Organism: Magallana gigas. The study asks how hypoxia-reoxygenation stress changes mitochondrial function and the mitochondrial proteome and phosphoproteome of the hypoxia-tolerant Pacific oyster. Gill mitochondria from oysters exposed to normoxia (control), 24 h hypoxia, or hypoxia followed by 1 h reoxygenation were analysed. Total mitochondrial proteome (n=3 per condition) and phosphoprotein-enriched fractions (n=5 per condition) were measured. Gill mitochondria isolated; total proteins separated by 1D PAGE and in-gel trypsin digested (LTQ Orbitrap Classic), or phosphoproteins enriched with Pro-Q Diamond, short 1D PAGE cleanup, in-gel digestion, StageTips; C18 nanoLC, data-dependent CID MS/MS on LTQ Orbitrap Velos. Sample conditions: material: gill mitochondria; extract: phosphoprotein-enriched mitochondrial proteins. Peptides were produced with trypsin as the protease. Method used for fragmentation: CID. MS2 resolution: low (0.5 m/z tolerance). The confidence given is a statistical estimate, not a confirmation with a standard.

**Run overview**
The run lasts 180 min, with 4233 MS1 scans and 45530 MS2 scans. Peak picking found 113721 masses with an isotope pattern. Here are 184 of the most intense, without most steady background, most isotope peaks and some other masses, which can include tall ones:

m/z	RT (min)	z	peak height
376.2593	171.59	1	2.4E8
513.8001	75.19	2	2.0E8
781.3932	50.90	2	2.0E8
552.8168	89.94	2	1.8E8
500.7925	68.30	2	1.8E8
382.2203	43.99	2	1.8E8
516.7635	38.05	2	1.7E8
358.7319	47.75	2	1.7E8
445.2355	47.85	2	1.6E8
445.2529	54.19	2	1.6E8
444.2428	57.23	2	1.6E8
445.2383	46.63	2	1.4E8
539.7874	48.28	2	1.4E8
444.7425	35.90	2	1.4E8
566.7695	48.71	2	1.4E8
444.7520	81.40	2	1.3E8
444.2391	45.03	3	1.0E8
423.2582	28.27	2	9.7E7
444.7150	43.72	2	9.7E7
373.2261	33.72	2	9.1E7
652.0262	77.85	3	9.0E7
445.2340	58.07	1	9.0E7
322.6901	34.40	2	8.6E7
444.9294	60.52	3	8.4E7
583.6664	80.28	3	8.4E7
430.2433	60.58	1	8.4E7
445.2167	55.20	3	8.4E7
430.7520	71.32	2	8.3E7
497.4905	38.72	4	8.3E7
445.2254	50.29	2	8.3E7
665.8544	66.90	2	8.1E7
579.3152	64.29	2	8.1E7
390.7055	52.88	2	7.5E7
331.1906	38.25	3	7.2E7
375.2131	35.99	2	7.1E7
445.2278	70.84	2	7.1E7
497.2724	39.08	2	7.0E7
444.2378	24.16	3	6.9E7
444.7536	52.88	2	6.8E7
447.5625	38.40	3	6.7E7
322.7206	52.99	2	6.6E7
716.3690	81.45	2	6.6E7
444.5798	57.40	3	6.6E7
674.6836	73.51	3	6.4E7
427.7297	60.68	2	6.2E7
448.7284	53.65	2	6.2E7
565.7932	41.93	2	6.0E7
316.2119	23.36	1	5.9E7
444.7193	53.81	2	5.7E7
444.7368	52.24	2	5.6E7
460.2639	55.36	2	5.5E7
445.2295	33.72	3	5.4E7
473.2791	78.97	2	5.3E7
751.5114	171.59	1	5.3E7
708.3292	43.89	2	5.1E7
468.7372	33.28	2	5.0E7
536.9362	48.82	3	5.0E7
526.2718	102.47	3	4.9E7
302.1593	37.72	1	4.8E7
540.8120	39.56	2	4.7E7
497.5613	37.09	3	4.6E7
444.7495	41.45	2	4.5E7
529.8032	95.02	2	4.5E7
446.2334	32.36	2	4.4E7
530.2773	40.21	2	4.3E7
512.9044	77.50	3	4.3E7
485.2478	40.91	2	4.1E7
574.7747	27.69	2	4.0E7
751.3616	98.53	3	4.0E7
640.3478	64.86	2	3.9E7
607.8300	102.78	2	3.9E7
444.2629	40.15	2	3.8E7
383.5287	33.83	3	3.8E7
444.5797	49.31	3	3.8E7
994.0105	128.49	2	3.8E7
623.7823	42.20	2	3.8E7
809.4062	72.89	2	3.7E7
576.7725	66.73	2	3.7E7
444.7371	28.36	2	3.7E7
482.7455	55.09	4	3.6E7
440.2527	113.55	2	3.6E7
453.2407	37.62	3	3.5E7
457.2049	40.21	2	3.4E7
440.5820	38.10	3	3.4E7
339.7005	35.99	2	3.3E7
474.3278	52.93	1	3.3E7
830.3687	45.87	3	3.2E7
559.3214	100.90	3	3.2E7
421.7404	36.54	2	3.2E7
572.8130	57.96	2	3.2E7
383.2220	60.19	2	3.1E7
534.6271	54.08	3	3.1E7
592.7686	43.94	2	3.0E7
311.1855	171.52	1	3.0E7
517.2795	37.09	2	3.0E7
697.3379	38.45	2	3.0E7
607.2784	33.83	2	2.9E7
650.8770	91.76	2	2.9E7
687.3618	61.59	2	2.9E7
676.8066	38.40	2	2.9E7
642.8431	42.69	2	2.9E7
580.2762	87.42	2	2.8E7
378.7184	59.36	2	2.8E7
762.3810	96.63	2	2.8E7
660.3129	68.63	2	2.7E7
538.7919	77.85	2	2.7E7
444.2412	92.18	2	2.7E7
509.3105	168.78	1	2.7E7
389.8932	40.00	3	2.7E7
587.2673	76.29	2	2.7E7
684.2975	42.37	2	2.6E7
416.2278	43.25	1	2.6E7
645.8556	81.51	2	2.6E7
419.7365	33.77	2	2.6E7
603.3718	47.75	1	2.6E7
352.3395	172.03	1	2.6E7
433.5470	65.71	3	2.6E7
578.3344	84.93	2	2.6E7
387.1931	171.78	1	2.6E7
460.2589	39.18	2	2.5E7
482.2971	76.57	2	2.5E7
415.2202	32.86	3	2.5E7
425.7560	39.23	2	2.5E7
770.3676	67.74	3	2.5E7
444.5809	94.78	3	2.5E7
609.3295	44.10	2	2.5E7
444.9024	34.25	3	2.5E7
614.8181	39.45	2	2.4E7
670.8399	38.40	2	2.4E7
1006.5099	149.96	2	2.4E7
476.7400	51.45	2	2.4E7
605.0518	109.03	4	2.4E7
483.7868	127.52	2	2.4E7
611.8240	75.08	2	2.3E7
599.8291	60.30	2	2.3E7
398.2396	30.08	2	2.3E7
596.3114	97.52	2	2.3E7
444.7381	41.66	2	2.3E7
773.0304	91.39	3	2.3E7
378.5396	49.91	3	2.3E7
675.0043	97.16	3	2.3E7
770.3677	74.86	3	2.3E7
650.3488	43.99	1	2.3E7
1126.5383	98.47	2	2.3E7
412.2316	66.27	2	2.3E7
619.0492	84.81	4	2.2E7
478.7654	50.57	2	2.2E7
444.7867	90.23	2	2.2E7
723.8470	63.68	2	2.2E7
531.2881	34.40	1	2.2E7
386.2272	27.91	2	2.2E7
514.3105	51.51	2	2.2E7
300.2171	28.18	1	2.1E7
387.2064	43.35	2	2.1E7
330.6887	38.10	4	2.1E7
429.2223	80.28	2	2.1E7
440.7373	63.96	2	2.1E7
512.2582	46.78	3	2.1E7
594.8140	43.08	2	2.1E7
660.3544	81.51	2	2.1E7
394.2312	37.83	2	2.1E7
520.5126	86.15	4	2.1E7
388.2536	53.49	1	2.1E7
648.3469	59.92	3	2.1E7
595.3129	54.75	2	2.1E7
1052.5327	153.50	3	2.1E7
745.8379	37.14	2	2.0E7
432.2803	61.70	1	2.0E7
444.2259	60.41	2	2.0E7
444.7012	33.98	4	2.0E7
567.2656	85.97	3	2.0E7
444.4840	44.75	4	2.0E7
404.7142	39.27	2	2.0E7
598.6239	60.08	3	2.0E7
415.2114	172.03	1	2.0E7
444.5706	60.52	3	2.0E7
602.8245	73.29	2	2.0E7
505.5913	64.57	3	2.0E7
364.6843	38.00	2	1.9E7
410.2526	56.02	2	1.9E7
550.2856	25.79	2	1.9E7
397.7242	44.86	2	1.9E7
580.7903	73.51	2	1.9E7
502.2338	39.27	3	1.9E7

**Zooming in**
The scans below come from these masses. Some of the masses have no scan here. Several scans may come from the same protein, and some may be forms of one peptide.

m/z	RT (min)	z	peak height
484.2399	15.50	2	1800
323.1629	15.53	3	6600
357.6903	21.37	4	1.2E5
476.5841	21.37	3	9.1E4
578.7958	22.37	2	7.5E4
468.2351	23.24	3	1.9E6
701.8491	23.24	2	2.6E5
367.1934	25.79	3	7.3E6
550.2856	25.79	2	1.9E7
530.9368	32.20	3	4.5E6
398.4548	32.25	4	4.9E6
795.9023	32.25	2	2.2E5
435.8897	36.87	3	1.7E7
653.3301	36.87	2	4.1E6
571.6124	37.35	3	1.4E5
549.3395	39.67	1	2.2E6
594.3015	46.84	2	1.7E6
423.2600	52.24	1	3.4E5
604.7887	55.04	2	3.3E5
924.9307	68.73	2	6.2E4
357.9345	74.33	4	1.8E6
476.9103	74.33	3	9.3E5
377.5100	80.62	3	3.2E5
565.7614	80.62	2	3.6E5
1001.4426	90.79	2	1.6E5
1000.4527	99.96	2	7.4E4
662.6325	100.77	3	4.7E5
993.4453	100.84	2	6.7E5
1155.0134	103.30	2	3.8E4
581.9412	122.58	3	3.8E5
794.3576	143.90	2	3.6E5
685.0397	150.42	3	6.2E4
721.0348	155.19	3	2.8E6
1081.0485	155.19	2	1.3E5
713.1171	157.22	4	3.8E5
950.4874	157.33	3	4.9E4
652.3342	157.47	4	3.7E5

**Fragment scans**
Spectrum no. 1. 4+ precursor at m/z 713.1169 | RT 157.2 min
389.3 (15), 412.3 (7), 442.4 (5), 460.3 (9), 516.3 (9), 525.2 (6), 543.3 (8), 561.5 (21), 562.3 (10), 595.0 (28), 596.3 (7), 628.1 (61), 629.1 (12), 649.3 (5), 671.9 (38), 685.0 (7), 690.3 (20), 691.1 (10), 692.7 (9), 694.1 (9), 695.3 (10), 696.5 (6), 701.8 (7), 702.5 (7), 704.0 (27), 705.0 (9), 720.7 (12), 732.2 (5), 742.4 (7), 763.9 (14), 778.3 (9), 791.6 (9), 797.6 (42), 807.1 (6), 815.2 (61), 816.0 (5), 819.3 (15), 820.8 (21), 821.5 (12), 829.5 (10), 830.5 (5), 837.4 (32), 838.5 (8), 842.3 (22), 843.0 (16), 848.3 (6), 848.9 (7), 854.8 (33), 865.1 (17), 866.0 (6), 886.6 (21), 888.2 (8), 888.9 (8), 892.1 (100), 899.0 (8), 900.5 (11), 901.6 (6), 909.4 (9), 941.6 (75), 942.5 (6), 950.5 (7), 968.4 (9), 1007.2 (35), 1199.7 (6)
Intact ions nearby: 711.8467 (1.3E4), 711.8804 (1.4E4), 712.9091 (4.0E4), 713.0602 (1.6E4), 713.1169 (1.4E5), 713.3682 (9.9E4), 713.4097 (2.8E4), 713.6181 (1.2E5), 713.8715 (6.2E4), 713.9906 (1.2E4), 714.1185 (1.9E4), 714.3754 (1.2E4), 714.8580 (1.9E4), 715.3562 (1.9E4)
Top hit: SRVDANADDQIAKDLAVVMFETATLR - secure, 99%
Fragment assignments: 892.1 b17^2+, 941.6 b18^2+, 628.1 b18^3+, 797.6 y14^2+, 671.9 b19^3+, 1007.2 b19^2+, 854.8 b24^3+, 837.4 y7, 842.3 b16^2+, 561.5 y5, 690.3 y6, 389.3 y3, 763.9 b21^3+, 691.1 y6 isotope, 829.5 b8, 562.3 y5 isotope, 968.4 y8, 692.7 b13^2+, 460.3 y4, 543.3 y5-18, 838.5 y7 isotope, 950.5 y8-18, 807.1 b15^2+, 442.4 y4-18, 830.5 b8 isotope

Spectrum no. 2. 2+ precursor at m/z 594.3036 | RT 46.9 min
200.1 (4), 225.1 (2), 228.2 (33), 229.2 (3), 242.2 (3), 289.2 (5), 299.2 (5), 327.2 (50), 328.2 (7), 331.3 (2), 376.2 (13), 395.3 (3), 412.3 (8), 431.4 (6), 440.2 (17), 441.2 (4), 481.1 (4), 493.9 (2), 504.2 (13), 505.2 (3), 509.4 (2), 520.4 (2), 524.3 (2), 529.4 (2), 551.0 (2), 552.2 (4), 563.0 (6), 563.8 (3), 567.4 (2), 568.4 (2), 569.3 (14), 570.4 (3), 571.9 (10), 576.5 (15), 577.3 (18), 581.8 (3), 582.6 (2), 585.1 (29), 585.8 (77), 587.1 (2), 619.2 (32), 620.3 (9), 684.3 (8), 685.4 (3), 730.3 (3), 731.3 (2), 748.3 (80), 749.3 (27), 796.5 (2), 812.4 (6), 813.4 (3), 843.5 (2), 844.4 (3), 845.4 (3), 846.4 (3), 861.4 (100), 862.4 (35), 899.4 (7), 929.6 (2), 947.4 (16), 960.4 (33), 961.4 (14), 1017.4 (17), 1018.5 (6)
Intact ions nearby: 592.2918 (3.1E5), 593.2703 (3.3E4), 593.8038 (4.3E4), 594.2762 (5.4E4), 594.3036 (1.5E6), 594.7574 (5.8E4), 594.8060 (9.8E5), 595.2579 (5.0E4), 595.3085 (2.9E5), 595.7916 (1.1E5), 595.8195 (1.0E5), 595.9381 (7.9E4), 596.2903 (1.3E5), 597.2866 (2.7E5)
Top hit: [Carbamidomethyl]-LGVIEDQSNR - probable, 90%
Fragment assignments: 861.4 y7, 748.3 y6, 327.2 b3, 862.4 y7 isotope, 960.4 y8, 228.2 b2, 619.2 y5, 585.1 prec-18^2+, 749.3 y6 isotope, 440.2 b4, 1017.4 y9, 569.3 b5, 961.4 y8 isotope, 376.2 y3, 504.2 y4, 620.3 y5 isotope, 412.3 a4, 684.3 b6, 899.4 b8, 812.4 b7, 1018.5 y9 isotope, 299.2 a3, 289.2 y2, 441.2 b4 isotope, 200.1 a2, 730.3 y6-18, 685.4 b6 isotope, 505.2 y4 isotope, 570.4 b5 isotope, 813.4 b7 isotope, 844.4 y7-17, 843.5 y7-18

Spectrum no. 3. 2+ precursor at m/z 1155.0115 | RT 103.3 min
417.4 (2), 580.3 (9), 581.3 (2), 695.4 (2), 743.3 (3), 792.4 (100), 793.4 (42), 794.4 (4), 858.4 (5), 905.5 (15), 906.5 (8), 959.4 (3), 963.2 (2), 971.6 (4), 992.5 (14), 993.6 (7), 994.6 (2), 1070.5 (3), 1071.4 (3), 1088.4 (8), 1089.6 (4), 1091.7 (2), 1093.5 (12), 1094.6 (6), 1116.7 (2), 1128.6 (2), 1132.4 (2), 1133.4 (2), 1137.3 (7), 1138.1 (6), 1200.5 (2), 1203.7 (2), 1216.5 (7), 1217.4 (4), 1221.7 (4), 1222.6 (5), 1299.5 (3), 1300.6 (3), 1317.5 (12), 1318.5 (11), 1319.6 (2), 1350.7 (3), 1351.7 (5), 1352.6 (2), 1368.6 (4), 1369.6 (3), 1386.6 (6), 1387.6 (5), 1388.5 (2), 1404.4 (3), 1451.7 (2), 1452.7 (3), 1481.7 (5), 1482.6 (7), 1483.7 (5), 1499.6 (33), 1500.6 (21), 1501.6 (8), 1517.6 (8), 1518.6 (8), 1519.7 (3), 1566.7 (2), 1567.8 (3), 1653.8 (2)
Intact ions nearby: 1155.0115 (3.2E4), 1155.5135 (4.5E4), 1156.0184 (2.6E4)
Top hit: [Carbamidomethyl]-FYSSNSDTEQTSLPDYIER - favoured, 70%
Fragment assignments: 792.4 y6, 793.4 y6 isotope, 1499.6 b13-18, 905.5 y7, 992.5 y8, 1317.5 b11, 1093.5 y9, 1318.5 b11 isotope, 580.3 y4, 1088.4 b9, 906.5 y7 isotope, 1518.6 b13 isotope, 1517.6 b13, 993.6 y8 isotope, 1216.5 b10, 1386.6 b12-18, 1094.6 y9 isotope, 858.4 b7, 971.6 y17^2+, 1221.7 y10, 1217.4 b10 isotope, 1089.6 b9 isotope, 1350.7 y11, 959.4 b8, 1299.5 b11-18, 1070.5 b9-18, 743.3 b6, 1653.8 y14, 1566.7 y13, 581.3 y4 isotope, 1203.7 y10-18, 1451.7 y12, 695.4 y5

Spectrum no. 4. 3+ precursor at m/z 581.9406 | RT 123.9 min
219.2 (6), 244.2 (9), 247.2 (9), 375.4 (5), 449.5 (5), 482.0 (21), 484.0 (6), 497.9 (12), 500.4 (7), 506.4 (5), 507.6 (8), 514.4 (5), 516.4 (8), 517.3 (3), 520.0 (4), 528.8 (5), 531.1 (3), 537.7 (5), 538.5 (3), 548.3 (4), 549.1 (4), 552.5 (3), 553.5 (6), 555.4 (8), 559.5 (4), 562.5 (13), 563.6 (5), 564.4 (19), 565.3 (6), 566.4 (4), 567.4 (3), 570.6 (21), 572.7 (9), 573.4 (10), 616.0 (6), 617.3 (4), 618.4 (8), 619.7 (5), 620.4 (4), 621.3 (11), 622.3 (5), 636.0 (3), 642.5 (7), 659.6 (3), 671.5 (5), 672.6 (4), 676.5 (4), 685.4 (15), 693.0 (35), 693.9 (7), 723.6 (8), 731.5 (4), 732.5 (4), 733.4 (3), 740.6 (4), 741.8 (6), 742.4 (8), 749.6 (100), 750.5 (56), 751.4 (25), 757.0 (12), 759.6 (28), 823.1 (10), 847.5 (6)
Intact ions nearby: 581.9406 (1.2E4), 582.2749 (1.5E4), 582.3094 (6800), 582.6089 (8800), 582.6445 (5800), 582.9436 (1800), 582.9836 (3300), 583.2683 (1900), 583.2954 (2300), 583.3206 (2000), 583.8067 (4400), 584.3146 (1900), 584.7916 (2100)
Top hit: RVFITDDFEDMMPK - secure, 99%
Fragment assignments: 564.4 y9^2+, 685.4 b11^2+, 562.5 b9^2+, 497.9 b8^2+ or y8-18^2+, 621.3 y5, 244.2 y2, 555.4 y9-18^2+, 516.4 b4, 847.5 b7, 671.5 y11^2+, 622.3 y5 isotope, 506.4 y4, 617.3 b5, 517.3 b4 isotope

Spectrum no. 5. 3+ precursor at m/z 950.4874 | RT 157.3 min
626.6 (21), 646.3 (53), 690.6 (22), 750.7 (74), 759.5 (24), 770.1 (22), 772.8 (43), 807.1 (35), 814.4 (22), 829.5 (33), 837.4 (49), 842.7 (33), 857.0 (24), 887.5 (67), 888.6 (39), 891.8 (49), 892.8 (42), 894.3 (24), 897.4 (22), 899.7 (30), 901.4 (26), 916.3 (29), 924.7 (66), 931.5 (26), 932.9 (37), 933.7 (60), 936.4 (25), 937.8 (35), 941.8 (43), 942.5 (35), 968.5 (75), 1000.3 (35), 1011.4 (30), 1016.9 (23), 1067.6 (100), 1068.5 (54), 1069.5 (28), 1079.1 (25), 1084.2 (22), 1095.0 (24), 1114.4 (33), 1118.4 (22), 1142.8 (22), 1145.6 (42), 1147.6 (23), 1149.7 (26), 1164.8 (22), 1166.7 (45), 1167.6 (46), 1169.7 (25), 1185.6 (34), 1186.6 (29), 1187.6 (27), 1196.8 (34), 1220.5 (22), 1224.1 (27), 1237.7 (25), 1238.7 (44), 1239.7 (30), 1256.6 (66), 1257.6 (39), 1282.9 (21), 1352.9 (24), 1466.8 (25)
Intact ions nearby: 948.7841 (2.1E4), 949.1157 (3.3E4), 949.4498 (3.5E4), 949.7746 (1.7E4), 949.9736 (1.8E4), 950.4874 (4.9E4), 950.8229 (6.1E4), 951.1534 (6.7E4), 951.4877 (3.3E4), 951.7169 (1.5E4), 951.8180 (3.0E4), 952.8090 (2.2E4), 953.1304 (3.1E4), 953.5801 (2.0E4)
Same neutral mass as scan 1, at another charge and at about the same time. Recurring here: scan 1's b8, b15^2+, b16^2+, b18^2+, y7 and y8.
Top hit: SRVDANADDQIAKDLAVVMFETATLR - secure, 99%
Fragment assignments: 1067.6 y9, 968.5 y8, 750.7 b14^2+, 1256.6 b12, 1068.5 y9 isotope, 837.4 y7, 1167.6 b11-18, 1166.7 y10, 941.8 b18^2+, 1145.6 b21^2+, 1257.6 b12 isotope, 807.1 b15^2+, 1185.6 b11, 1196.8 y22^2+, 829.5 b8, 842.7 b16^2+, 1011.4 y18^2+, 1186.6 b11 isotope, 1149.7 y10-17, 1237.7 y11

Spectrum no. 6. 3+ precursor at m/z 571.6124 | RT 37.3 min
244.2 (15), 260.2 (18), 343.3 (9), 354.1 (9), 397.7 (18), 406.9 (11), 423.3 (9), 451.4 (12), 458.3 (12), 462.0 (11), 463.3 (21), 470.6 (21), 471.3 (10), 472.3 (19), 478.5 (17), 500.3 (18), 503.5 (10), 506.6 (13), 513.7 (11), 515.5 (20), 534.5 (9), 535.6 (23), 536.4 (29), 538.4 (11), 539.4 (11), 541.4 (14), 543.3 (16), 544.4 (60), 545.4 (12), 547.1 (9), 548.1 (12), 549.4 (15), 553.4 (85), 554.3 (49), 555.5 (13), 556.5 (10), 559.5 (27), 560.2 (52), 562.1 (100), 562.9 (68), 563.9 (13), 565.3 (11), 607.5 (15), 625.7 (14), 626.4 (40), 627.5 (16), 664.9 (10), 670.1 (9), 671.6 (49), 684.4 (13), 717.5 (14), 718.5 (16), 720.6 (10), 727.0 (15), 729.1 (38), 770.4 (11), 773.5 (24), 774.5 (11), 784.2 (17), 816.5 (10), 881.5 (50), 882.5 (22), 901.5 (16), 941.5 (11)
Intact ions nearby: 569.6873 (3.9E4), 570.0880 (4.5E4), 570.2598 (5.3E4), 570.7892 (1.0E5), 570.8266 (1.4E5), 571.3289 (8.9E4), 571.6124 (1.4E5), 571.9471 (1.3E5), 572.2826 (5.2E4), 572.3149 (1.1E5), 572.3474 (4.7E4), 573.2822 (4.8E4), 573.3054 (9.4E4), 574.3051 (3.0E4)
Top hit: KQQDPSQQFYSTQK - secure, 99%
Fragment assignments: 544.4 b9^2+, 626.4 y5, 729.1 y12^2+, 773.5 y6, 463.3 y4, 515.5 y8^2+, 500.3 b4, 784.2 b13^2+ or y13-18^2+, 627.5 y5 isotope, 901.5 y7, 607.5 y10^2+, 684.4 b6, 451.4 y7^2+, 774.5 y6 isotope, 406.9 b7^2+, 664.9 y11^2+

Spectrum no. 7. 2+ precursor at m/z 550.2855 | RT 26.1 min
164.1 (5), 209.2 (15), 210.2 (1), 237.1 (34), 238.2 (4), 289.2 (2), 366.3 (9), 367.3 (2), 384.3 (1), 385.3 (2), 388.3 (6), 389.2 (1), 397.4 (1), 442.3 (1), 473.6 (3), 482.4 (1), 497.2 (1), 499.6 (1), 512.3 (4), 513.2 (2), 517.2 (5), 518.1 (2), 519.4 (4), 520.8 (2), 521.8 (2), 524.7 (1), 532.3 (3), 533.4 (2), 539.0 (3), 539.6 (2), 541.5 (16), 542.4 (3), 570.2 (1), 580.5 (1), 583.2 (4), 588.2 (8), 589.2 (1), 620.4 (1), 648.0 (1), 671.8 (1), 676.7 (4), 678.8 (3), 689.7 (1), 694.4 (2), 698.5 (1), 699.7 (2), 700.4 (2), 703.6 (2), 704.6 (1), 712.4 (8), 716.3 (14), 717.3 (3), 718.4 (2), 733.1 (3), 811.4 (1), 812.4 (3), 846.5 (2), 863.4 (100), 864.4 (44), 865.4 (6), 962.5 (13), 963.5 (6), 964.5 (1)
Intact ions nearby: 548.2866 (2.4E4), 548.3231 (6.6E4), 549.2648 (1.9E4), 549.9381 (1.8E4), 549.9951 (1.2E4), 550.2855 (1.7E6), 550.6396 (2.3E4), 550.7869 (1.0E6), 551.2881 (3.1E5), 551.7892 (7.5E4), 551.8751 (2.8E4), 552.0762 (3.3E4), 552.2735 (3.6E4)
Top hit: HVFQAEVNR - secure, 99%
Fragment assignments: 863.4 y7, 864.4 y7 isotope, 237.1 b2, 541.5 prec-18^2+, 209.2 a2, 716.3 y6, 962.5 y8, 366.3 b3-18, 712.4 b6, 588.2 y5, 388.3 y3, 963.5 y8 isotope, 517.2 y4, 512.3 b4, 583.2 b5, 717.3 y6 isotope, 367.3 b3-18 isotope, 518.1 y4 isotope, 289.2 y2, 389.2 y3 isotope, 589.2 y5 isotope

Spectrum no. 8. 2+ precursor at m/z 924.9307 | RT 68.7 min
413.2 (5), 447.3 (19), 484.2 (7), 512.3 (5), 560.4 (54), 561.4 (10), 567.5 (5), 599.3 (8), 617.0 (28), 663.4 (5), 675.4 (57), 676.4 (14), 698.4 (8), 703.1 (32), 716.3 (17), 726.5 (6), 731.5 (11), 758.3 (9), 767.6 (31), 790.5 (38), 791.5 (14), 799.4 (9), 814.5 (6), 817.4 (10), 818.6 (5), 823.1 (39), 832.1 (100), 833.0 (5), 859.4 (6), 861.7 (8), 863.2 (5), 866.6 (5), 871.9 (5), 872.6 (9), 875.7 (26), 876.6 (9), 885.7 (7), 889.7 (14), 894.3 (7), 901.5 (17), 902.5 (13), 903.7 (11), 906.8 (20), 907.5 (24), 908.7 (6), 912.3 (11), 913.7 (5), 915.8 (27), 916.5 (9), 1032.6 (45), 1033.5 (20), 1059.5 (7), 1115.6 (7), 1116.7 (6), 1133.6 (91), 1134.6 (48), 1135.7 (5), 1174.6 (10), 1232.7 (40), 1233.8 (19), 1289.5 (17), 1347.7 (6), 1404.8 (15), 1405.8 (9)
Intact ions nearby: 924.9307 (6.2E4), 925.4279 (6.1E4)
Top hit: ADEEGDVTLEDDIGKSR - secure, 99%
Fragment assignments: 832.1 y15^2+, 1133.6 y10, 675.4 y6, 560.4 y5, 1134.6 y10 isotope, 1032.6 y9, 1232.7 y11, 823.1 y15-18^2+, 790.5 y7, 703.1 y13^2+, 767.6 y14^2+, 617.0 y11^2+, 915.8 prec-18^2+, 1033.5 y9 isotope, 447.3 y4, 1233.8 y11 isotope, 901.5 y8-18, 1289.5 b12, 716.3 b7, 1404.8 y13, 676.4 y6 isotope, 791.5 y7 isotope, 889.7 y16^2+, 902.5 y8-18 isotope, 817.4 b8, 1174.6 b11, 561.4 y5 isotope, 799.4 b8-18, 1405.8 y13 isotope, 599.3 b6-18, 698.4 b7-18, 1115.6 y10-18, 1059.5 b10, 484.2 b5-18, 1347.7 y12, 567.5 y10^2+

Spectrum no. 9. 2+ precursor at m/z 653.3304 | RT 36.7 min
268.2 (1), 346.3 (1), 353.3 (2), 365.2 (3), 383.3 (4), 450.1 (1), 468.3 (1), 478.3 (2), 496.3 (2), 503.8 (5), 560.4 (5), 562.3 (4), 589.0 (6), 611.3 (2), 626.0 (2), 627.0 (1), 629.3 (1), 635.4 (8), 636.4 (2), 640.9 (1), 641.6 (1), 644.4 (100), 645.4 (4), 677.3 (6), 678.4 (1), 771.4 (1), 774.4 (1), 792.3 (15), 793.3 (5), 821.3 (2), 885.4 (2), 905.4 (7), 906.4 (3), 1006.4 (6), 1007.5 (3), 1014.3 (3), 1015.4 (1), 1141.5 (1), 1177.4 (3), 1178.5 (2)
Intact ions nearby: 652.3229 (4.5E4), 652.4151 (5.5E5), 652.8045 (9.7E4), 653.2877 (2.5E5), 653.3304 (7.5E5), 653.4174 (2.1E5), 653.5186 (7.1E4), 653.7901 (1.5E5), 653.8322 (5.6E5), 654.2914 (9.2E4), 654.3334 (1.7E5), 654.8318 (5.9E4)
Top hit: EGLTIDDSEKAK - secure, 99%
Fragment assignments: 644.4 prec-18^2+, 792.3 y7, 905.4 y8, 1006.4 y9, 677.3 y6, 589.0 y11^2+, 503.8 y9^2+, 793.3 y7 isotope, 560.4 y10^2+, 383.3 b4-18, 562.3 y5, 1007.5 y9 isotope, 906.4 y8 isotope, 496.3 b5-18, 1141.5 b11-18, 629.3 b6, 678.4 y6 isotope

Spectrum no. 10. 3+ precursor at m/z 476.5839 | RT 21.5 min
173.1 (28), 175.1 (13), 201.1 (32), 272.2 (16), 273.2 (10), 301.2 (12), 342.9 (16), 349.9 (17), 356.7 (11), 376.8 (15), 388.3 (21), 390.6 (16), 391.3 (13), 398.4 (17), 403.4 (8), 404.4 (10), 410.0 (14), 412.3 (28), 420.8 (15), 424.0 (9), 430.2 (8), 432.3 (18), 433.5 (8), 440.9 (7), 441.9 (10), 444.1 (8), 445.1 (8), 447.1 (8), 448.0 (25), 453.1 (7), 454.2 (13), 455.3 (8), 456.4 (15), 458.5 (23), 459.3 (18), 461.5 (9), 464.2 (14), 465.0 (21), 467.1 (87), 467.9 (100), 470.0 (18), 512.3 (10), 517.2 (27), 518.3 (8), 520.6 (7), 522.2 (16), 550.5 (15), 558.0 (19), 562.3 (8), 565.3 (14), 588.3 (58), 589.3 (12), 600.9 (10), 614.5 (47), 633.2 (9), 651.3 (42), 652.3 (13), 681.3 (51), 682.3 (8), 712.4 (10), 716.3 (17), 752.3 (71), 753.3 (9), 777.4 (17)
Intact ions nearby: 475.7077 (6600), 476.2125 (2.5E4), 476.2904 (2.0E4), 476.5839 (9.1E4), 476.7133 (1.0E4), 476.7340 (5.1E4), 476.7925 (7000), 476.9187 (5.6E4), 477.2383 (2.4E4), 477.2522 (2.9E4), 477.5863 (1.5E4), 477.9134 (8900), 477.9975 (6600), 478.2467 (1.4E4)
Compared with scan 7, this peptide measures about 328.17 Da heavier. Recurring here: scan 7's y3, y4, y5 and y6. Shifted by that mass: that scan's b2 to 565.3 (b5 here).
Top hit: AEKHVFQAEVNR - secure, 99%
Fragment assignments: 588.3 y5, 614.5 y10^2+, 201.1 b2, 517.2 y4, 388.3 y3, 432.3 y7^2+, 716.3 y6, 456.4 b8^2+, 420.8 b7^2+, 550.5 y9^2+, 565.3 b5, 175.1 y1, 589.3 y5 isotope, 356.7 b6^2+, 712.4 b6, 518.3 y4 isotope, 453.1 y11^3+, 520.6 b9^2+

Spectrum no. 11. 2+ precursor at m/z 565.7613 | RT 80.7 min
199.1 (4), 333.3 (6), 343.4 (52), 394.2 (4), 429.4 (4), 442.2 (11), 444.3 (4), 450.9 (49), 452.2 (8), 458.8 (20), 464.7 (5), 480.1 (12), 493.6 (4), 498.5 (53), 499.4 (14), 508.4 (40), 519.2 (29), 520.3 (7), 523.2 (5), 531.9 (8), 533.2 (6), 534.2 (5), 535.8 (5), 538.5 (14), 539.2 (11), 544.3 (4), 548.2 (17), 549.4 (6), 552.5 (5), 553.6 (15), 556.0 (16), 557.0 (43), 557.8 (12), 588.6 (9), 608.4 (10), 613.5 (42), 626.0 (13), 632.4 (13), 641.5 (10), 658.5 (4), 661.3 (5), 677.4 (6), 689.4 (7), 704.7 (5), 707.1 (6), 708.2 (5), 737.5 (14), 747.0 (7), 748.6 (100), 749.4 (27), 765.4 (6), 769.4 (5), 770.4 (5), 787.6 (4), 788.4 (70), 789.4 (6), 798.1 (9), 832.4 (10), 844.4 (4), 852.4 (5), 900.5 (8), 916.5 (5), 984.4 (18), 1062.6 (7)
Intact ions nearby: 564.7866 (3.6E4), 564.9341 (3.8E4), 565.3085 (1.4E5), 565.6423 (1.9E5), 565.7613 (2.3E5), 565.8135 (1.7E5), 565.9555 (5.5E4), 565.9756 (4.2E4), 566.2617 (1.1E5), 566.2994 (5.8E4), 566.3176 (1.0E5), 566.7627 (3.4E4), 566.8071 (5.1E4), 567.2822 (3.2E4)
Top hit: DDYEKFWK - secure, 99%
Fragment assignments: 450.9 y6^2+, 557.0 prec-18^2+, 508.4 y7^2+, 984.4 b7, 737.5 y5, 480.1 y3, 608.4 y4, 798.1 b6, 900.5 y6, 333.3 y2, 523.2 b4, 394.2 b3

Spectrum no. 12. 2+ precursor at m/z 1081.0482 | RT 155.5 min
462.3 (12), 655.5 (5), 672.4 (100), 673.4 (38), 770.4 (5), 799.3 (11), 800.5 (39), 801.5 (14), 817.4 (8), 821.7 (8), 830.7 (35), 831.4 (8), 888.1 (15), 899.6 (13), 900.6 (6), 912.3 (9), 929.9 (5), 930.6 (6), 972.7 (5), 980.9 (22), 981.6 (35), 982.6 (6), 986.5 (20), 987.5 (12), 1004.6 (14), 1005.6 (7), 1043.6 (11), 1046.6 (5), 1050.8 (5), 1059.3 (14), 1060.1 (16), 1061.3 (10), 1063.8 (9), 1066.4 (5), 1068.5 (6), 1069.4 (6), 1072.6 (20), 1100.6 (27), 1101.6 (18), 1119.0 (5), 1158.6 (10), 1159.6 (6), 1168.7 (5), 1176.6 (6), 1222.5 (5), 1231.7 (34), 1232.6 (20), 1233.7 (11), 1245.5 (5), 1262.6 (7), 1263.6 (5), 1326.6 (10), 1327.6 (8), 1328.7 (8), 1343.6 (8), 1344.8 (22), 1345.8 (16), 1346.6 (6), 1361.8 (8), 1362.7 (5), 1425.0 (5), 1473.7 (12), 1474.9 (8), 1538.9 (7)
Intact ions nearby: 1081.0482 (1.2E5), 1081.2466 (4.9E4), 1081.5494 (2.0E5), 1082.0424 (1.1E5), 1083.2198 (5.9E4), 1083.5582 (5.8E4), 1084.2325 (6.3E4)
Top hit: TVWDWELMNSVKPIWTR - secure, 99%
Fragment assignments: 672.4 y5, 800.5 y6, 673.4 y5 isotope, 830.7 y13^2+, 1231.7 y10, 1100.6 y9, 1344.8 y11, 986.5 y8, 1232.6 y10 isotope, 1101.6 y9 isotope, 1345.8 y11 isotope, 888.1 y14^2+, 801.5 y6 isotope, 899.6 y7, 462.3 y3, 987.5 y8 isotope, 1473.7 y12, 799.3 b6-18, 1043.6 b8-18, 912.3 b7-18, 817.4 b6, 1474.9 y12 isotope, 1343.6 b11-18, 1262.6 b10, 930.6 b7, 900.6 y7 isotope, 655.5 y5-17, 1245.5 b10-17, 1263.6 b10 isotope

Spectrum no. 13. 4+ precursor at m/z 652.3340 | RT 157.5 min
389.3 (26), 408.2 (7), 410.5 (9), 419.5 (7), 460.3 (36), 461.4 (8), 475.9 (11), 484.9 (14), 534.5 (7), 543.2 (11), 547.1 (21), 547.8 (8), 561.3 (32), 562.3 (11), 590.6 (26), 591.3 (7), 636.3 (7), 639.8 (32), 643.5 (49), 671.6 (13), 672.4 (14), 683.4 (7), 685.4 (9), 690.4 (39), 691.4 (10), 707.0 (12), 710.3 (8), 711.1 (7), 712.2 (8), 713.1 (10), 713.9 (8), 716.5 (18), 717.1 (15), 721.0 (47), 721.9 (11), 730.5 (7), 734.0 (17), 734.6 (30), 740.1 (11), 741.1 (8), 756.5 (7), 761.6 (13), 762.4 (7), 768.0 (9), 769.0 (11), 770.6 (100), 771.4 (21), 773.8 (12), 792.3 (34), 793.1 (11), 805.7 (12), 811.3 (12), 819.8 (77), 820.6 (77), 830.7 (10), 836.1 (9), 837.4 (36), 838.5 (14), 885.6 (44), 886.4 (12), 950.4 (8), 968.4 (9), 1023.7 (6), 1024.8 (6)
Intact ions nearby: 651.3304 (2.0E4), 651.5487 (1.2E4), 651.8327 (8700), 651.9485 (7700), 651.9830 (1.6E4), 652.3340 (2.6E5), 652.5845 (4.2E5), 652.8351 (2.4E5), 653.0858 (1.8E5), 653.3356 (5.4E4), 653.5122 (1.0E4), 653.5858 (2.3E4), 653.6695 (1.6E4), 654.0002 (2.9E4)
Against scan 1, the neutral mass is about 243.13 Da lighter. Shared peaks include scan 1's y3, y4, y5, y6, y7 and y8. Moved by the same mass, divided by the ion's charge: that scan's b15^2+ to 685.4 (b13^2+ here), b16^2+ to 721.0 (b14^2+ here), b17^2+ to 770.6 (b15^2+ here), b18^2+ to 819.8 (b16^2+ here), b19^2+ to 885.6 (b17^2+ here).
Top hit: VDANADDQIAKDLAVVMFETATLR - secure, 99%
Fragment assignments: 770.6 b15^2+, 819.8 b16^2+, 721.0 b14^2+, 885.6 b17^2+, 690.4 y6, 837.4 y7, 460.3 y4, 561.3 y5, 389.3 y3, 838.5 y7 isotope, 484.9 y8^2+, 672.4 y6-18, 811.3 b8-18, 562.3 y5 isotope, 691.4 y6 isotope, 685.4 b13^2+, 968.4 y8, 461.4 y4 isotope, 534.5 y9^2+, 1023.7 b19^2+

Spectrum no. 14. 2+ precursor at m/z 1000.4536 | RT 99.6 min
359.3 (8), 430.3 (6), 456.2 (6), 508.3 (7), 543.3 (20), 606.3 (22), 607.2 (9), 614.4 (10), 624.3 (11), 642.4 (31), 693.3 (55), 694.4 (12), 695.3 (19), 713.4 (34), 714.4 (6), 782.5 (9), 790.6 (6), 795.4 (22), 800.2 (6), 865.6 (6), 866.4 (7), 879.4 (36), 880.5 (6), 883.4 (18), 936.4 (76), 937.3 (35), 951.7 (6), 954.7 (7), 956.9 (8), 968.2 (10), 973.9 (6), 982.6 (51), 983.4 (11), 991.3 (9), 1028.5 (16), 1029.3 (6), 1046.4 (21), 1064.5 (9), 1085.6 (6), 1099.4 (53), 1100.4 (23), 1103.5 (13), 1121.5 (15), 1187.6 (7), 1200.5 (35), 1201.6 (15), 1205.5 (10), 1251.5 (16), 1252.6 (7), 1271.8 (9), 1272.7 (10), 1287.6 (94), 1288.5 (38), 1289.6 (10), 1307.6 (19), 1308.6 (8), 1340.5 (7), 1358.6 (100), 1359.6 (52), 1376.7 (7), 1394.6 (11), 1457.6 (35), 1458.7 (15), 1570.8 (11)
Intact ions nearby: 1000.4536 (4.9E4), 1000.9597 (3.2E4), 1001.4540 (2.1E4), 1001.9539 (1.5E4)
Top hit: SPC[Propionamide]ALVASTYGWSGNMER - favoured, 70%
Fragment assignments: 1358.6 y12, 1287.6 y11, 936.4 y8, 693.3 y6, 1099.4 y9, 1359.6 y12 isotope, 1288.5 y11 isotope, 879.4 y7, 1457.6 y13, 937.3 y8 isotope, 1200.5 y10, 713.4 b7, 642.4 b6, 1100.4 y9 isotope, 606.3 y5, 1046.4 b10-18, 543.3 b5, 1307.6 b12, 695.3 b7-18, 883.4 b9-18, 1201.6 y10 isotope, 1458.7 y13 isotope, 1121.5 b11, 1103.5 b11-18, 694.4 y6 isotope, 624.3 b6-18, 1394.6 b13, 1570.8 y14, 614.4 a6, 782.5 b8-18, 991.3 prec-18^2+, 1064.5 b10, 607.2 y5 isotope, 956.9 y17^2+, 1308.6 b12 isotope, 359.3 b3, 1340.5 y12-18, 1376.7 b13-18, 430.3 b4, 880.5 y7 isotope, 714.4 b7 isotope

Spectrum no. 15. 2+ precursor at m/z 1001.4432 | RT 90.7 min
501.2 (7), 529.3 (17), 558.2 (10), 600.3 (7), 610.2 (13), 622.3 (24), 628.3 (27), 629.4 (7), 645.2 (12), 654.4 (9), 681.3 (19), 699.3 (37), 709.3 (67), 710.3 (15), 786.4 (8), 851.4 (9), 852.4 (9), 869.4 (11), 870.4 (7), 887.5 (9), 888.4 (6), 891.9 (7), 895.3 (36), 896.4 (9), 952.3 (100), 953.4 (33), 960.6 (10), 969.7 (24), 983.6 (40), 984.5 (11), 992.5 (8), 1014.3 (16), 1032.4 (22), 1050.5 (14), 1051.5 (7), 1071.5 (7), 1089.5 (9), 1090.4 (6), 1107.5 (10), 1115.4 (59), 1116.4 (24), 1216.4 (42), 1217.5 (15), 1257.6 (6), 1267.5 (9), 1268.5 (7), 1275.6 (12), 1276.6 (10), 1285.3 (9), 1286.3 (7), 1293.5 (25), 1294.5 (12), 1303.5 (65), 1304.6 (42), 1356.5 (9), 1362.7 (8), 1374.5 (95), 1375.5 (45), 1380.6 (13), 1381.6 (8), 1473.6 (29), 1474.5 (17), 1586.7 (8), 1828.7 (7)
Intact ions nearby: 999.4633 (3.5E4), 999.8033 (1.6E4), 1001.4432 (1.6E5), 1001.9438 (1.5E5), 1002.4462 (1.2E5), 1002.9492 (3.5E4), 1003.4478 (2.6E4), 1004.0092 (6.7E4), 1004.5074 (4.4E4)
Top hit: SPC[Carbamidomethyl]ALVASTYGWSGNM[Oxidation]ER - secure, 99%
Fragment assignments: 952.3 y8, 1374.5 y12, 709.3 y6, 1303.5 y11, 1115.4 y9, 1375.5 y12 isotope, 1304.6 y11 isotope, 1216.4 y10, 699.3 b7, 895.3 y7, 953.4 y8 isotope, 1473.6 y13, 628.3 b6, 1293.5 b12, 622.3 y5, 1116.4 y9 isotope, 1032.4 b10-18, 681.3 b7-18, 1474.5 y13 isotope, 529.3 b5, 710.3 y6 isotope, 1217.5 y10 isotope, 1050.5 b10, 610.2 b6-18, 1380.6 b13, 1294.5 b12 isotope, 869.4 b9-18, 1107.5 b11, 558.2 y9^2+, 1089.5 b11-18, 887.5 b9, 896.4 y7 isotope, 1356.5 y12-18, 1381.6 b13 isotope, 992.5 prec-18^2+, 786.4 b8, 1586.7 y14, 600.3 a6, 629.4 b6 isotope, 501.2 a5, 1051.5 b10 isotope, 870.4 b9-18 isotope, 888.4 b9 isotope

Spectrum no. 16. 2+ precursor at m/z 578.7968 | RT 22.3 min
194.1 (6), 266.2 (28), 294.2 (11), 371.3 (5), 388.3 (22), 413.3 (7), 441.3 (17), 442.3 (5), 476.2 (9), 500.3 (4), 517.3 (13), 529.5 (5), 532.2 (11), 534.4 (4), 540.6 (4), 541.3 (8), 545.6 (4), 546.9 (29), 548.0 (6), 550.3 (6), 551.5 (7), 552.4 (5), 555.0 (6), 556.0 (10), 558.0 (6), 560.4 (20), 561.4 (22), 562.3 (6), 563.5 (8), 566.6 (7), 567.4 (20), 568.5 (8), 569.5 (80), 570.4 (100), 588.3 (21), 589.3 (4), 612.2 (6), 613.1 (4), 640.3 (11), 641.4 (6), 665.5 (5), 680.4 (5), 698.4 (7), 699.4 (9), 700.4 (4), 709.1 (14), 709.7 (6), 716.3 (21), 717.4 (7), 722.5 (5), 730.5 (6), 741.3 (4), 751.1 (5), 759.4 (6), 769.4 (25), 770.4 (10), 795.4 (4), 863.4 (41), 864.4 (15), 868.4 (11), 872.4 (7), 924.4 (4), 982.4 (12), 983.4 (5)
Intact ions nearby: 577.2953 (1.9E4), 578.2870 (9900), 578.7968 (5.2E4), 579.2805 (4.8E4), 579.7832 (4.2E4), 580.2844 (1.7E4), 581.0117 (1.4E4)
Compared with scan 7, this peptide measures about 57.02 Da heavier. Recurring here: that scan's y3, y4, y5, y6 and y7. Moved by the same mass: that scan's b2 to 294.2, b5 to 640.3, b6 to 769.4.
Top hit: [Carbamidomethyl]-HVFQAEVNR - favoured, 70%
Fragment assignments: 569.5 prec-18^2+, 863.4 y7, 266.2 a2, 769.4 b6, 388.3 y3, 588.3 y5, 716.3 y6, 441.3 b3, 864.4 y7 isotope, 517.3 y4, 982.4 b8, 640.3 b5, 868.4 b7, 294.2 b2, 770.4 b6 isotope, 699.4 y6-17, 717.4 y6 isotope, 413.3 a3, 698.4 y6-18, 641.4 b5 isotope, 983.4 b8 isotope, 442.3 b3 isotope, 589.3 y5 isotope, 700.4 y6-17 isotope, 741.3 a6, 500.3 y4-17

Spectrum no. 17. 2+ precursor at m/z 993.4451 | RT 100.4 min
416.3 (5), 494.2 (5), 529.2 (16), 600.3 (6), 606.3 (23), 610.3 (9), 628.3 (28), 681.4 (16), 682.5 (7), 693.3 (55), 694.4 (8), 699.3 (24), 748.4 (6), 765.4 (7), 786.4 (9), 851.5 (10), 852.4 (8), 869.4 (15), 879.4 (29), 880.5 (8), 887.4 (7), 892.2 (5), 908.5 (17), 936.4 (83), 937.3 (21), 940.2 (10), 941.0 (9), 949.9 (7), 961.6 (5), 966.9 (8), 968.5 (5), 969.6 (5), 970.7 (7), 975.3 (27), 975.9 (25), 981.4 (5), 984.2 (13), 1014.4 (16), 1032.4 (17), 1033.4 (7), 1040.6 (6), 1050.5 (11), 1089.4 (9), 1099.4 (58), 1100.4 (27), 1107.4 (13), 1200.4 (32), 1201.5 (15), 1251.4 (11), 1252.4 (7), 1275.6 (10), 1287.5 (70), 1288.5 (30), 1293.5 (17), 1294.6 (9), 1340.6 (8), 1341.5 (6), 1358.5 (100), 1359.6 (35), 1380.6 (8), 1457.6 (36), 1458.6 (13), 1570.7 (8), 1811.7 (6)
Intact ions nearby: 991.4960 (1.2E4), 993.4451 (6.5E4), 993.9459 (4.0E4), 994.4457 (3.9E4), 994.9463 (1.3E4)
Against scan 15, this peptide measures about 16.00 Da lighter. The peaks in common include that scan's b6, b7, b8, b9, b10, b11, b12 and b13. Shifted by that mass: scan 15's y5 to 606.3, y6 to 693.3, y7 to 879.4, y8 to 936.4, y9 to 1099.4.
Top hit: SPC[Carbamidomethyl]ALVASTYGWSGNMER - secure, 99%
Fragment assignments: 1358.5 y12, 936.4 y8, 1287.5 y11, 1099.4 y9, 693.3 y6, 1457.6 y13, 1359.6 y12 isotope, 1200.4 y10, 1288.5 y11 isotope, 879.4 y7, 628.3 b6, 1100.4 y9 isotope, 699.3 b7, 606.3 y5, 937.3 y8 isotope, 1032.4 b10-18, 1293.5 b12, 681.4 b7-18, 529.2 b5, 1201.5 y10 isotope, 869.4 b9-18, 1458.6 y13 isotope, 1107.4 b11, 1050.5 b10, 1275.6 b12-18, 1294.6 b12 isotope, 610.3 b6-18, 1089.4 b11-18, 786.4 b8, 694.4 y6 isotope, 880.5 y7 isotope, 1570.7 y14, 1380.6 b13, 1033.4 b10-18 isotope, 887.4 b9, 682.5 b7-18 isotope, 949.9 y17^2+, 600.3 a6, 1811.7 b17, 416.3 b4

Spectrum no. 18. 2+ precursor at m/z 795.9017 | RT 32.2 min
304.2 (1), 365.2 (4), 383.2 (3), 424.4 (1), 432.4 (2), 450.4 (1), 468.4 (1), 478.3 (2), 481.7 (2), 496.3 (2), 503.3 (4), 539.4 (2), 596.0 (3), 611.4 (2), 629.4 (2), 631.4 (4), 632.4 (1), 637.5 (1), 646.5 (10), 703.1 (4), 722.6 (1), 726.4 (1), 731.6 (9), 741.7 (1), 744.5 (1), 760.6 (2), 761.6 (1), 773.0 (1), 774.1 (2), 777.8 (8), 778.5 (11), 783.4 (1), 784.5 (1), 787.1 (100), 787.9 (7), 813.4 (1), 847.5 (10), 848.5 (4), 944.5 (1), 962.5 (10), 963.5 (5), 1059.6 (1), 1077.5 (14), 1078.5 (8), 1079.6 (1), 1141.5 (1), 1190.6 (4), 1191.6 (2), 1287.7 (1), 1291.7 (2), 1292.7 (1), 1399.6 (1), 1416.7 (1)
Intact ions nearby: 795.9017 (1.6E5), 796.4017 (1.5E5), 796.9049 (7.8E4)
Compared with scan 9, this peptide measures about 285.14 Da heavier. Shared peaks include that scan's b6. Moved by the same mass: that scan's y5 to 847.5 (y7 here), y6 to 962.5 (y8 here), y7 to 1077.5 (y9 here), y8 to 1190.6 (y10 here), y9 to 1291.7 (y11 here).
Top hit: EGLTIDDSEKAKER - secure, 99%
Fragment assignments: 787.1 prec-18^2+, 1077.5 y9, 962.5 y8, 847.5 y7, 646.5 y11^2+, 731.6 y13^2+, 1078.5 y9 isotope, 963.5 y8 isotope, 1190.6 y10, 503.3 y4, 631.4 y5, 703.1 y12^2+, 848.5 y7 isotope, 596.0 y10^2+, 383.2 b4-18, 1191.6 y10 isotope, 760.6 y6, 629.4 b6, 496.3 b5-18, 1291.7 y11, 632.4 y5 isotope, 304.2 y2, 1416.7 b13, 1292.7 y11 isotope, 1287.7 b12

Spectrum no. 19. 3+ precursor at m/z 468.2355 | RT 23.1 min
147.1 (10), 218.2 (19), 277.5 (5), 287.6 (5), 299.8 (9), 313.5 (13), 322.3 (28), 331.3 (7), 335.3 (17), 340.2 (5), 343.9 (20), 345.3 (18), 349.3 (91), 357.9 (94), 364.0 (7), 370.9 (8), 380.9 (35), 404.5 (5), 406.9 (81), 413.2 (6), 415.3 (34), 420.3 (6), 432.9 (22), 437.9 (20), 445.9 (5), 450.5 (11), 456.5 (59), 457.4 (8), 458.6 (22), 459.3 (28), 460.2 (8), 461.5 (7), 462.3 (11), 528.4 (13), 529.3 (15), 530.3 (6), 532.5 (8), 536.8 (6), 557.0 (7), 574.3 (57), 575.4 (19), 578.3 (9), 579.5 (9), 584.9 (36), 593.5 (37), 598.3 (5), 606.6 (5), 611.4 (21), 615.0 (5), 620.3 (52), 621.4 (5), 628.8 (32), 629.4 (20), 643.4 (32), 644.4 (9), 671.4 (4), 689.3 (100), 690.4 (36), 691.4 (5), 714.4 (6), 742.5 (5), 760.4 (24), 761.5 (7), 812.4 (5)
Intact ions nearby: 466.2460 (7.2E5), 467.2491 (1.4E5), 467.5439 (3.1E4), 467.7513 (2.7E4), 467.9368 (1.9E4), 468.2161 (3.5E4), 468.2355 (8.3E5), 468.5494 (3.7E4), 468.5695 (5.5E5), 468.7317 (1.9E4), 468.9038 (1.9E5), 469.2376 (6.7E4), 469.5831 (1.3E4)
Top hit: SRVDANADDQIAK - secure, 99%
Fragment assignments: 689.3 y6, 357.9 b7^2+, 574.3 y5, 593.5 b11^2+, 690.4 y6 isotope, 380.9 y7^2+, 415.3 b8^2+, 628.8 b12^2+, 643.4 b6, 459.3 y4, 322.3 b6^2+, 760.4 y7, 437.9 y8^2+, 575.4 y5 isotope, 218.2 y2, 345.3 y6^2+, 529.3 b5, 462.3 prec-18^3+, 147.1 y1, 644.4 b6 isotope, 460.2 y4 isotope, 761.5 y7 isotope, 331.3 y3, 530.3 b5 isotope, 714.4 b7, 536.8 b10^2+, 812.4 b8-17

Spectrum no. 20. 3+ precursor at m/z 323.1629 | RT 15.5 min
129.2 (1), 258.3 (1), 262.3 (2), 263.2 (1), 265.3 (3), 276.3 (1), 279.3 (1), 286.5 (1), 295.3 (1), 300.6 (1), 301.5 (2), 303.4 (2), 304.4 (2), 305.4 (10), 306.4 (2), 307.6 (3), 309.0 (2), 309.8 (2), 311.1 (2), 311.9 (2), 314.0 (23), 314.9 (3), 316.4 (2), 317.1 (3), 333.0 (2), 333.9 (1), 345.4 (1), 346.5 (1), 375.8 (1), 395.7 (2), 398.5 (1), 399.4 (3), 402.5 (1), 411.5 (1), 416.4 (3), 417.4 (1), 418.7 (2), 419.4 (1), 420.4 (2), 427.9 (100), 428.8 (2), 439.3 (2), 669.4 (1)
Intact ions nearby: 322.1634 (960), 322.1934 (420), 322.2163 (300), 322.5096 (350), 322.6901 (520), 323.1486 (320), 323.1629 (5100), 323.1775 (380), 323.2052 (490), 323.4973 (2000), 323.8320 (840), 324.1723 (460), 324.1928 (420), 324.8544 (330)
Top hit: IGKDDYEK - secure, 99%
Fragment assignments: 427.9 y7^2+, 265.3 b5^2+, 399.4 y6^2+, 439.3 y3

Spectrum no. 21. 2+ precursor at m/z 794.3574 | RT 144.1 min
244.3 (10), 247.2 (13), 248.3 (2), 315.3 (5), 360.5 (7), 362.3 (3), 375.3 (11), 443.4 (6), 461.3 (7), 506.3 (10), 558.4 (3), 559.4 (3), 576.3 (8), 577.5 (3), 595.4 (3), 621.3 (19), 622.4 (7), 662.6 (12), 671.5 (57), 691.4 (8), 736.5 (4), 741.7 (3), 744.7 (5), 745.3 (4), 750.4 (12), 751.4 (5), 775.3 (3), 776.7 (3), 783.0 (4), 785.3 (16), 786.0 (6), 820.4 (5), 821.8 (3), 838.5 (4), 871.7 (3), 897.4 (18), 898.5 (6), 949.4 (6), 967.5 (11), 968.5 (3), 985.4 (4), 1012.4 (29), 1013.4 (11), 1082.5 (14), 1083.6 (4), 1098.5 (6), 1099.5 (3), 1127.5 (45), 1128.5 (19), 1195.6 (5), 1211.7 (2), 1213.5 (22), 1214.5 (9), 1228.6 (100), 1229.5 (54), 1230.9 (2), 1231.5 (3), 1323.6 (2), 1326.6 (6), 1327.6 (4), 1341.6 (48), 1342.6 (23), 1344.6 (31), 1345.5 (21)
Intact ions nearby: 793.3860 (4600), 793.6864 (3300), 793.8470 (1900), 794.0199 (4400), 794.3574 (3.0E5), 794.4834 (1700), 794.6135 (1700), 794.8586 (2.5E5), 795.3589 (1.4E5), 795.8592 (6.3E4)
Against scan 4, the neutral mass is about 156.10 Da lighter. The peaks in common include that scan's y2, y4, y5 and y11^2+. Moved by the same mass: scan 4's b5 to 461.3 (b4 here), b7 to 691.4 (b6 here).
Top hit: VFITDDFEDMMPK - secure, 99%
Fragment assignments: 1228.6 y10, 671.5 y11^2+, 1229.5 y10 isotope, 1341.6 y11, 1127.5 y9, 1344.6 b11, 1012.4 y8, 1342.6 y11 isotope, 1213.5 b10, 1345.5 b11 isotope, 1128.5 y9 isotope, 621.3 y5, 897.4 y7, 785.3 prec-18^2+, 1082.5 b9, 247.2 b2, 750.4 y6, 1013.4 y8 isotope, 375.3 y3, 967.5 b8, 506.3 y4, 244.3 y2, 1214.5 b10 isotope, 576.3 b5, 691.4 b6, 461.3 b4, 622.4 y5 isotope, 949.4 b8-18, 443.4 b4-18, 898.5 y7 isotope, 1326.6 b11-18, 751.4 y6 isotope, 1195.6 b10-18, 820.4 b7-18, 838.5 b7, 1083.6 b9 isotope, 968.5 b8 isotope, 558.4 b5-18, 577.5 b5 isotope, 1323.6 y11-18

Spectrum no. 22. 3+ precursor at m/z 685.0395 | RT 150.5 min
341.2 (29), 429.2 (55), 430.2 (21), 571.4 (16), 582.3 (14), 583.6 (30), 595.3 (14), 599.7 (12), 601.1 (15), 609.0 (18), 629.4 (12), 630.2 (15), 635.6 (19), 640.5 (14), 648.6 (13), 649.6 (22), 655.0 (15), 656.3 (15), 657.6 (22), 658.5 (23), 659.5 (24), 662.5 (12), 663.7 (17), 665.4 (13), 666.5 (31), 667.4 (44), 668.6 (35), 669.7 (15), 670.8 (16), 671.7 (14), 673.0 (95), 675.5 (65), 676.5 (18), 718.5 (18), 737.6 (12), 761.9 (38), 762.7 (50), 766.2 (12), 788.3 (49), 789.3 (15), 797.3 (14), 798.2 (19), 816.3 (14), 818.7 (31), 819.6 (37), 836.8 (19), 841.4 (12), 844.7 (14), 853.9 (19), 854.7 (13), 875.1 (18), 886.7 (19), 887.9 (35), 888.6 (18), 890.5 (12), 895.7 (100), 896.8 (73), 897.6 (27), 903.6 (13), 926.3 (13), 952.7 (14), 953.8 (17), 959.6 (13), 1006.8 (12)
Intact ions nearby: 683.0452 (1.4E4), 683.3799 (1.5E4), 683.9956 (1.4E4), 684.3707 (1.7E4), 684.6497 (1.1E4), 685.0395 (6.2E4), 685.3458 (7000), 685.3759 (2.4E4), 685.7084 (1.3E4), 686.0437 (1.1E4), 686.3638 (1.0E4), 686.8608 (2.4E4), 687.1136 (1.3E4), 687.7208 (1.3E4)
Top hit: FLSLTDKSALSATEELSIK - probable, 90%
Fragment assignments: 819.6 y7, 853.9 b16^2+ or y16^2+, 718.5 y6, 582.3 b11^2+, 797.3 y15^2+ or b15^2+, 890.5 y8

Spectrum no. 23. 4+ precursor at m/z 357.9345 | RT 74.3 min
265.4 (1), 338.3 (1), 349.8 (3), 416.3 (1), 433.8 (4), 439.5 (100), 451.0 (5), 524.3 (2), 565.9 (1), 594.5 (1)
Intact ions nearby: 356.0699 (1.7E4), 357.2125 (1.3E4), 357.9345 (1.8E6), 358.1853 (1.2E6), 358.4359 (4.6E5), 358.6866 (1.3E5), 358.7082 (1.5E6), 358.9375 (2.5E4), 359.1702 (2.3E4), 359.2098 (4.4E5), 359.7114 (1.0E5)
Top hit: IGKDDYEKFWK - probable, 90%
Fragment assignments: 439.5 y10^3+, 451.0 y6^2+

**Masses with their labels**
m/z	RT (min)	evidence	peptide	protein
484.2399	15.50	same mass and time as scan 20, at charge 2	IGKDDYEK	Histidine kinase/HSP90-like ATPase domain-containing protein (A0A8W8LXQ1)
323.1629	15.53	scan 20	IGKDDYEK	Histidine kinase/HSP90-like ATPase domain-containing protein (A0A8W8LXQ1)
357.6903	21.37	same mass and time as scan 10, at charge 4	AEKHVFQAEVNR	Histidine kinase/HSP90-like ATPase domain-containing protein (A0A8W8LXQ1)
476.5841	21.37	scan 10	AEKHVFQAEVNR	Histidine kinase/HSP90-like ATPase domain-containing protein (A0A8W8LXQ1)
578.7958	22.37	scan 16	[Carbamidomethyl]-HVFQAEVNR (uncertain)	Histidine kinase/HSP90-like ATPase domain-containing protein (A0A8W8LXQ1), if the peptide is right
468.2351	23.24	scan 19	SRVDANADDQIAK	a variant or close relative of Histidine kinase/HSP90-like ATPase domain-containing protein (A0A8W8LXQ1)
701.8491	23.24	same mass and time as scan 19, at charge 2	SRVDANADDQIAK	a variant or close relative of Histidine kinase/HSP90-like ATPase domain-containing protein (A0A8W8LXQ1)
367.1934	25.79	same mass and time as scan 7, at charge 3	HVFQAEVNR	Histidine kinase/HSP90-like ATPase domain-containing protein (A0A8W8LXQ1)
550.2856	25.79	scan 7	HVFQAEVNR	Histidine kinase/HSP90-like ATPase domain-containing protein (A0A8W8LXQ1)
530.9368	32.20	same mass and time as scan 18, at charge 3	EGLTIDDSEKAKER	Histidine kinase/HSP90-like ATPase domain-containing protein (A0A8W8LXQ1)
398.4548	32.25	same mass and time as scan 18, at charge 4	EGLTIDDSEKAKER	Histidine kinase/HSP90-like ATPase domain-containing protein (A0A8W8LXQ1)
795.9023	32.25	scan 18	EGLTIDDSEKAKER	Histidine kinase/HSP90-like ATPase domain-containing protein (A0A8W8LXQ1)
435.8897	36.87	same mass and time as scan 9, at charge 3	EGLTIDDSEKAK	Histidine kinase/HSP90-like ATPase domain-containing protein (A0A8W8LXQ1)
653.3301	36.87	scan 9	EGLTIDDSEKAK	Histidine kinase/HSP90-like ATPase domain-containing protein (A0A8W8LXQ1)
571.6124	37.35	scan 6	KQQDPSQQFYSTQK	Histidine kinase/HSP90-like ATPase domain-containing protein (A0A8W8LXQ1)
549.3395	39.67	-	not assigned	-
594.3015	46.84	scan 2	[Carbamidomethyl]-LGVIEDQSNR	Histidine kinase/HSP90-like ATPase domain-containing protein (A0A8W8LXQ1)
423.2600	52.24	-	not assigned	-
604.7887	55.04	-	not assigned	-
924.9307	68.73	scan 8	ADEEGDVTLEDDIGKSR	Histidine kinase/HSP90-like ATPase domain-containing protein (A0A8W8LXQ1)
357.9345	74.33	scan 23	IGKDDYEKFWK	Histidine kinase/HSP90-like ATPase domain-containing protein (A0A8W8LXQ1)
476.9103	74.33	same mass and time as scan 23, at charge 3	IGKDDYEKFWK	Histidine kinase/HSP90-like ATPase domain-containing protein (A0A8W8LXQ1)
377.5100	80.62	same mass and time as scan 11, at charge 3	DDYEKFWK	Histidine kinase/HSP90-like ATPase domain-containing protein (A0A8W8LXQ1)
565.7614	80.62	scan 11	DDYEKFWK	Histidine kinase/HSP90-like ATPase domain-containing protein (A0A8W8LXQ1)
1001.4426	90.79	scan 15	SPC[Carbamidomethyl]ALVASTYGWSGNM[Oxidation]ER	Histidine kinase/HSP90-like ATPase domain-containing protein (A0A8W8LXQ1)
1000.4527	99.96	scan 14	SPC[Propionamide]ALVASTYGWSGNMER (uncertain)	Histidine kinase/HSP90-like ATPase domain-containing protein (A0A8W8LXQ1), if the peptide is right
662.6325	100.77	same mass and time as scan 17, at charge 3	SPC[Carbamidomethyl]ALVASTYGWSGNMER	Histidine kinase/HSP90-like ATPase domain-containing protein (A0A8W8LXQ1)
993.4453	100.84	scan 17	SPC[Carbamidomethyl]ALVASTYGWSGNMER	Histidine kinase/HSP90-like ATPase domain-containing protein (A0A8W8LXQ1)
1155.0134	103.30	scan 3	[Carbamidomethyl]-FYSSNSDTEQTSLPDYIER (uncertain)	Histidine kinase/HSP90-like ATPase domain-containing protein (A0A8W8LXQ1), if the peptide is right
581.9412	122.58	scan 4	RVFITDDFEDMMPK	Histidine kinase/HSP90-like ATPase domain-containing protein (A0A8W8LXQ1)
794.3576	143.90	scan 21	VFITDDFEDMMPK	Histidine kinase/HSP90-like ATPase domain-containing protein (A0A8W8LXQ1)
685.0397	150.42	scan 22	FLSLTDKSALSATEELSIK	Histidine kinase/HSP90-like ATPase domain-containing protein (A0A8W8LXQ1)
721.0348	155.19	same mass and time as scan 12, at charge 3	TVWDWELMNSVKPIWTR	Histidine kinase/HSP90-like ATPase domain-containing protein (A0A8W8LXQ1)
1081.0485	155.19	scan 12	TVWDWELMNSVKPIWTR	Histidine kinase/HSP90-like ATPase domain-containing protein (A0A8W8LXQ1)
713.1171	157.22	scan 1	SRVDANADDQIAKDLAVVMFETATLR	a variant or close relative of Histidine kinase/HSP90-like ATPase domain-containing protein (A0A8W8LXQ1)
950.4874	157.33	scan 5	SRVDANADDQIAKDLAVVMFETATLR	a variant or close relative of Histidine kinase/HSP90-like ATPase domain-containing protein (A0A8W8LXQ1)
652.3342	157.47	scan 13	VDANADDQIAKDLAVVMFETATLR	a variant or close relative of Histidine kinase/HSP90-like ATPase domain-containing protein (A0A8W8LXQ1)

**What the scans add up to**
- Scans 1, 2, 4, 5, 6, 7, 8, 9, 10, 11, 12, 13, 15, 17, 18, 19, 20, 21, 22 and 23: 18 peptides of Histidine kinase/HSP90-like ATPase domain-containing protein (A0A8W8LXQ1, Magallana gigas) or of its close relatives. Scans 3, 14 and 16 may belong here too.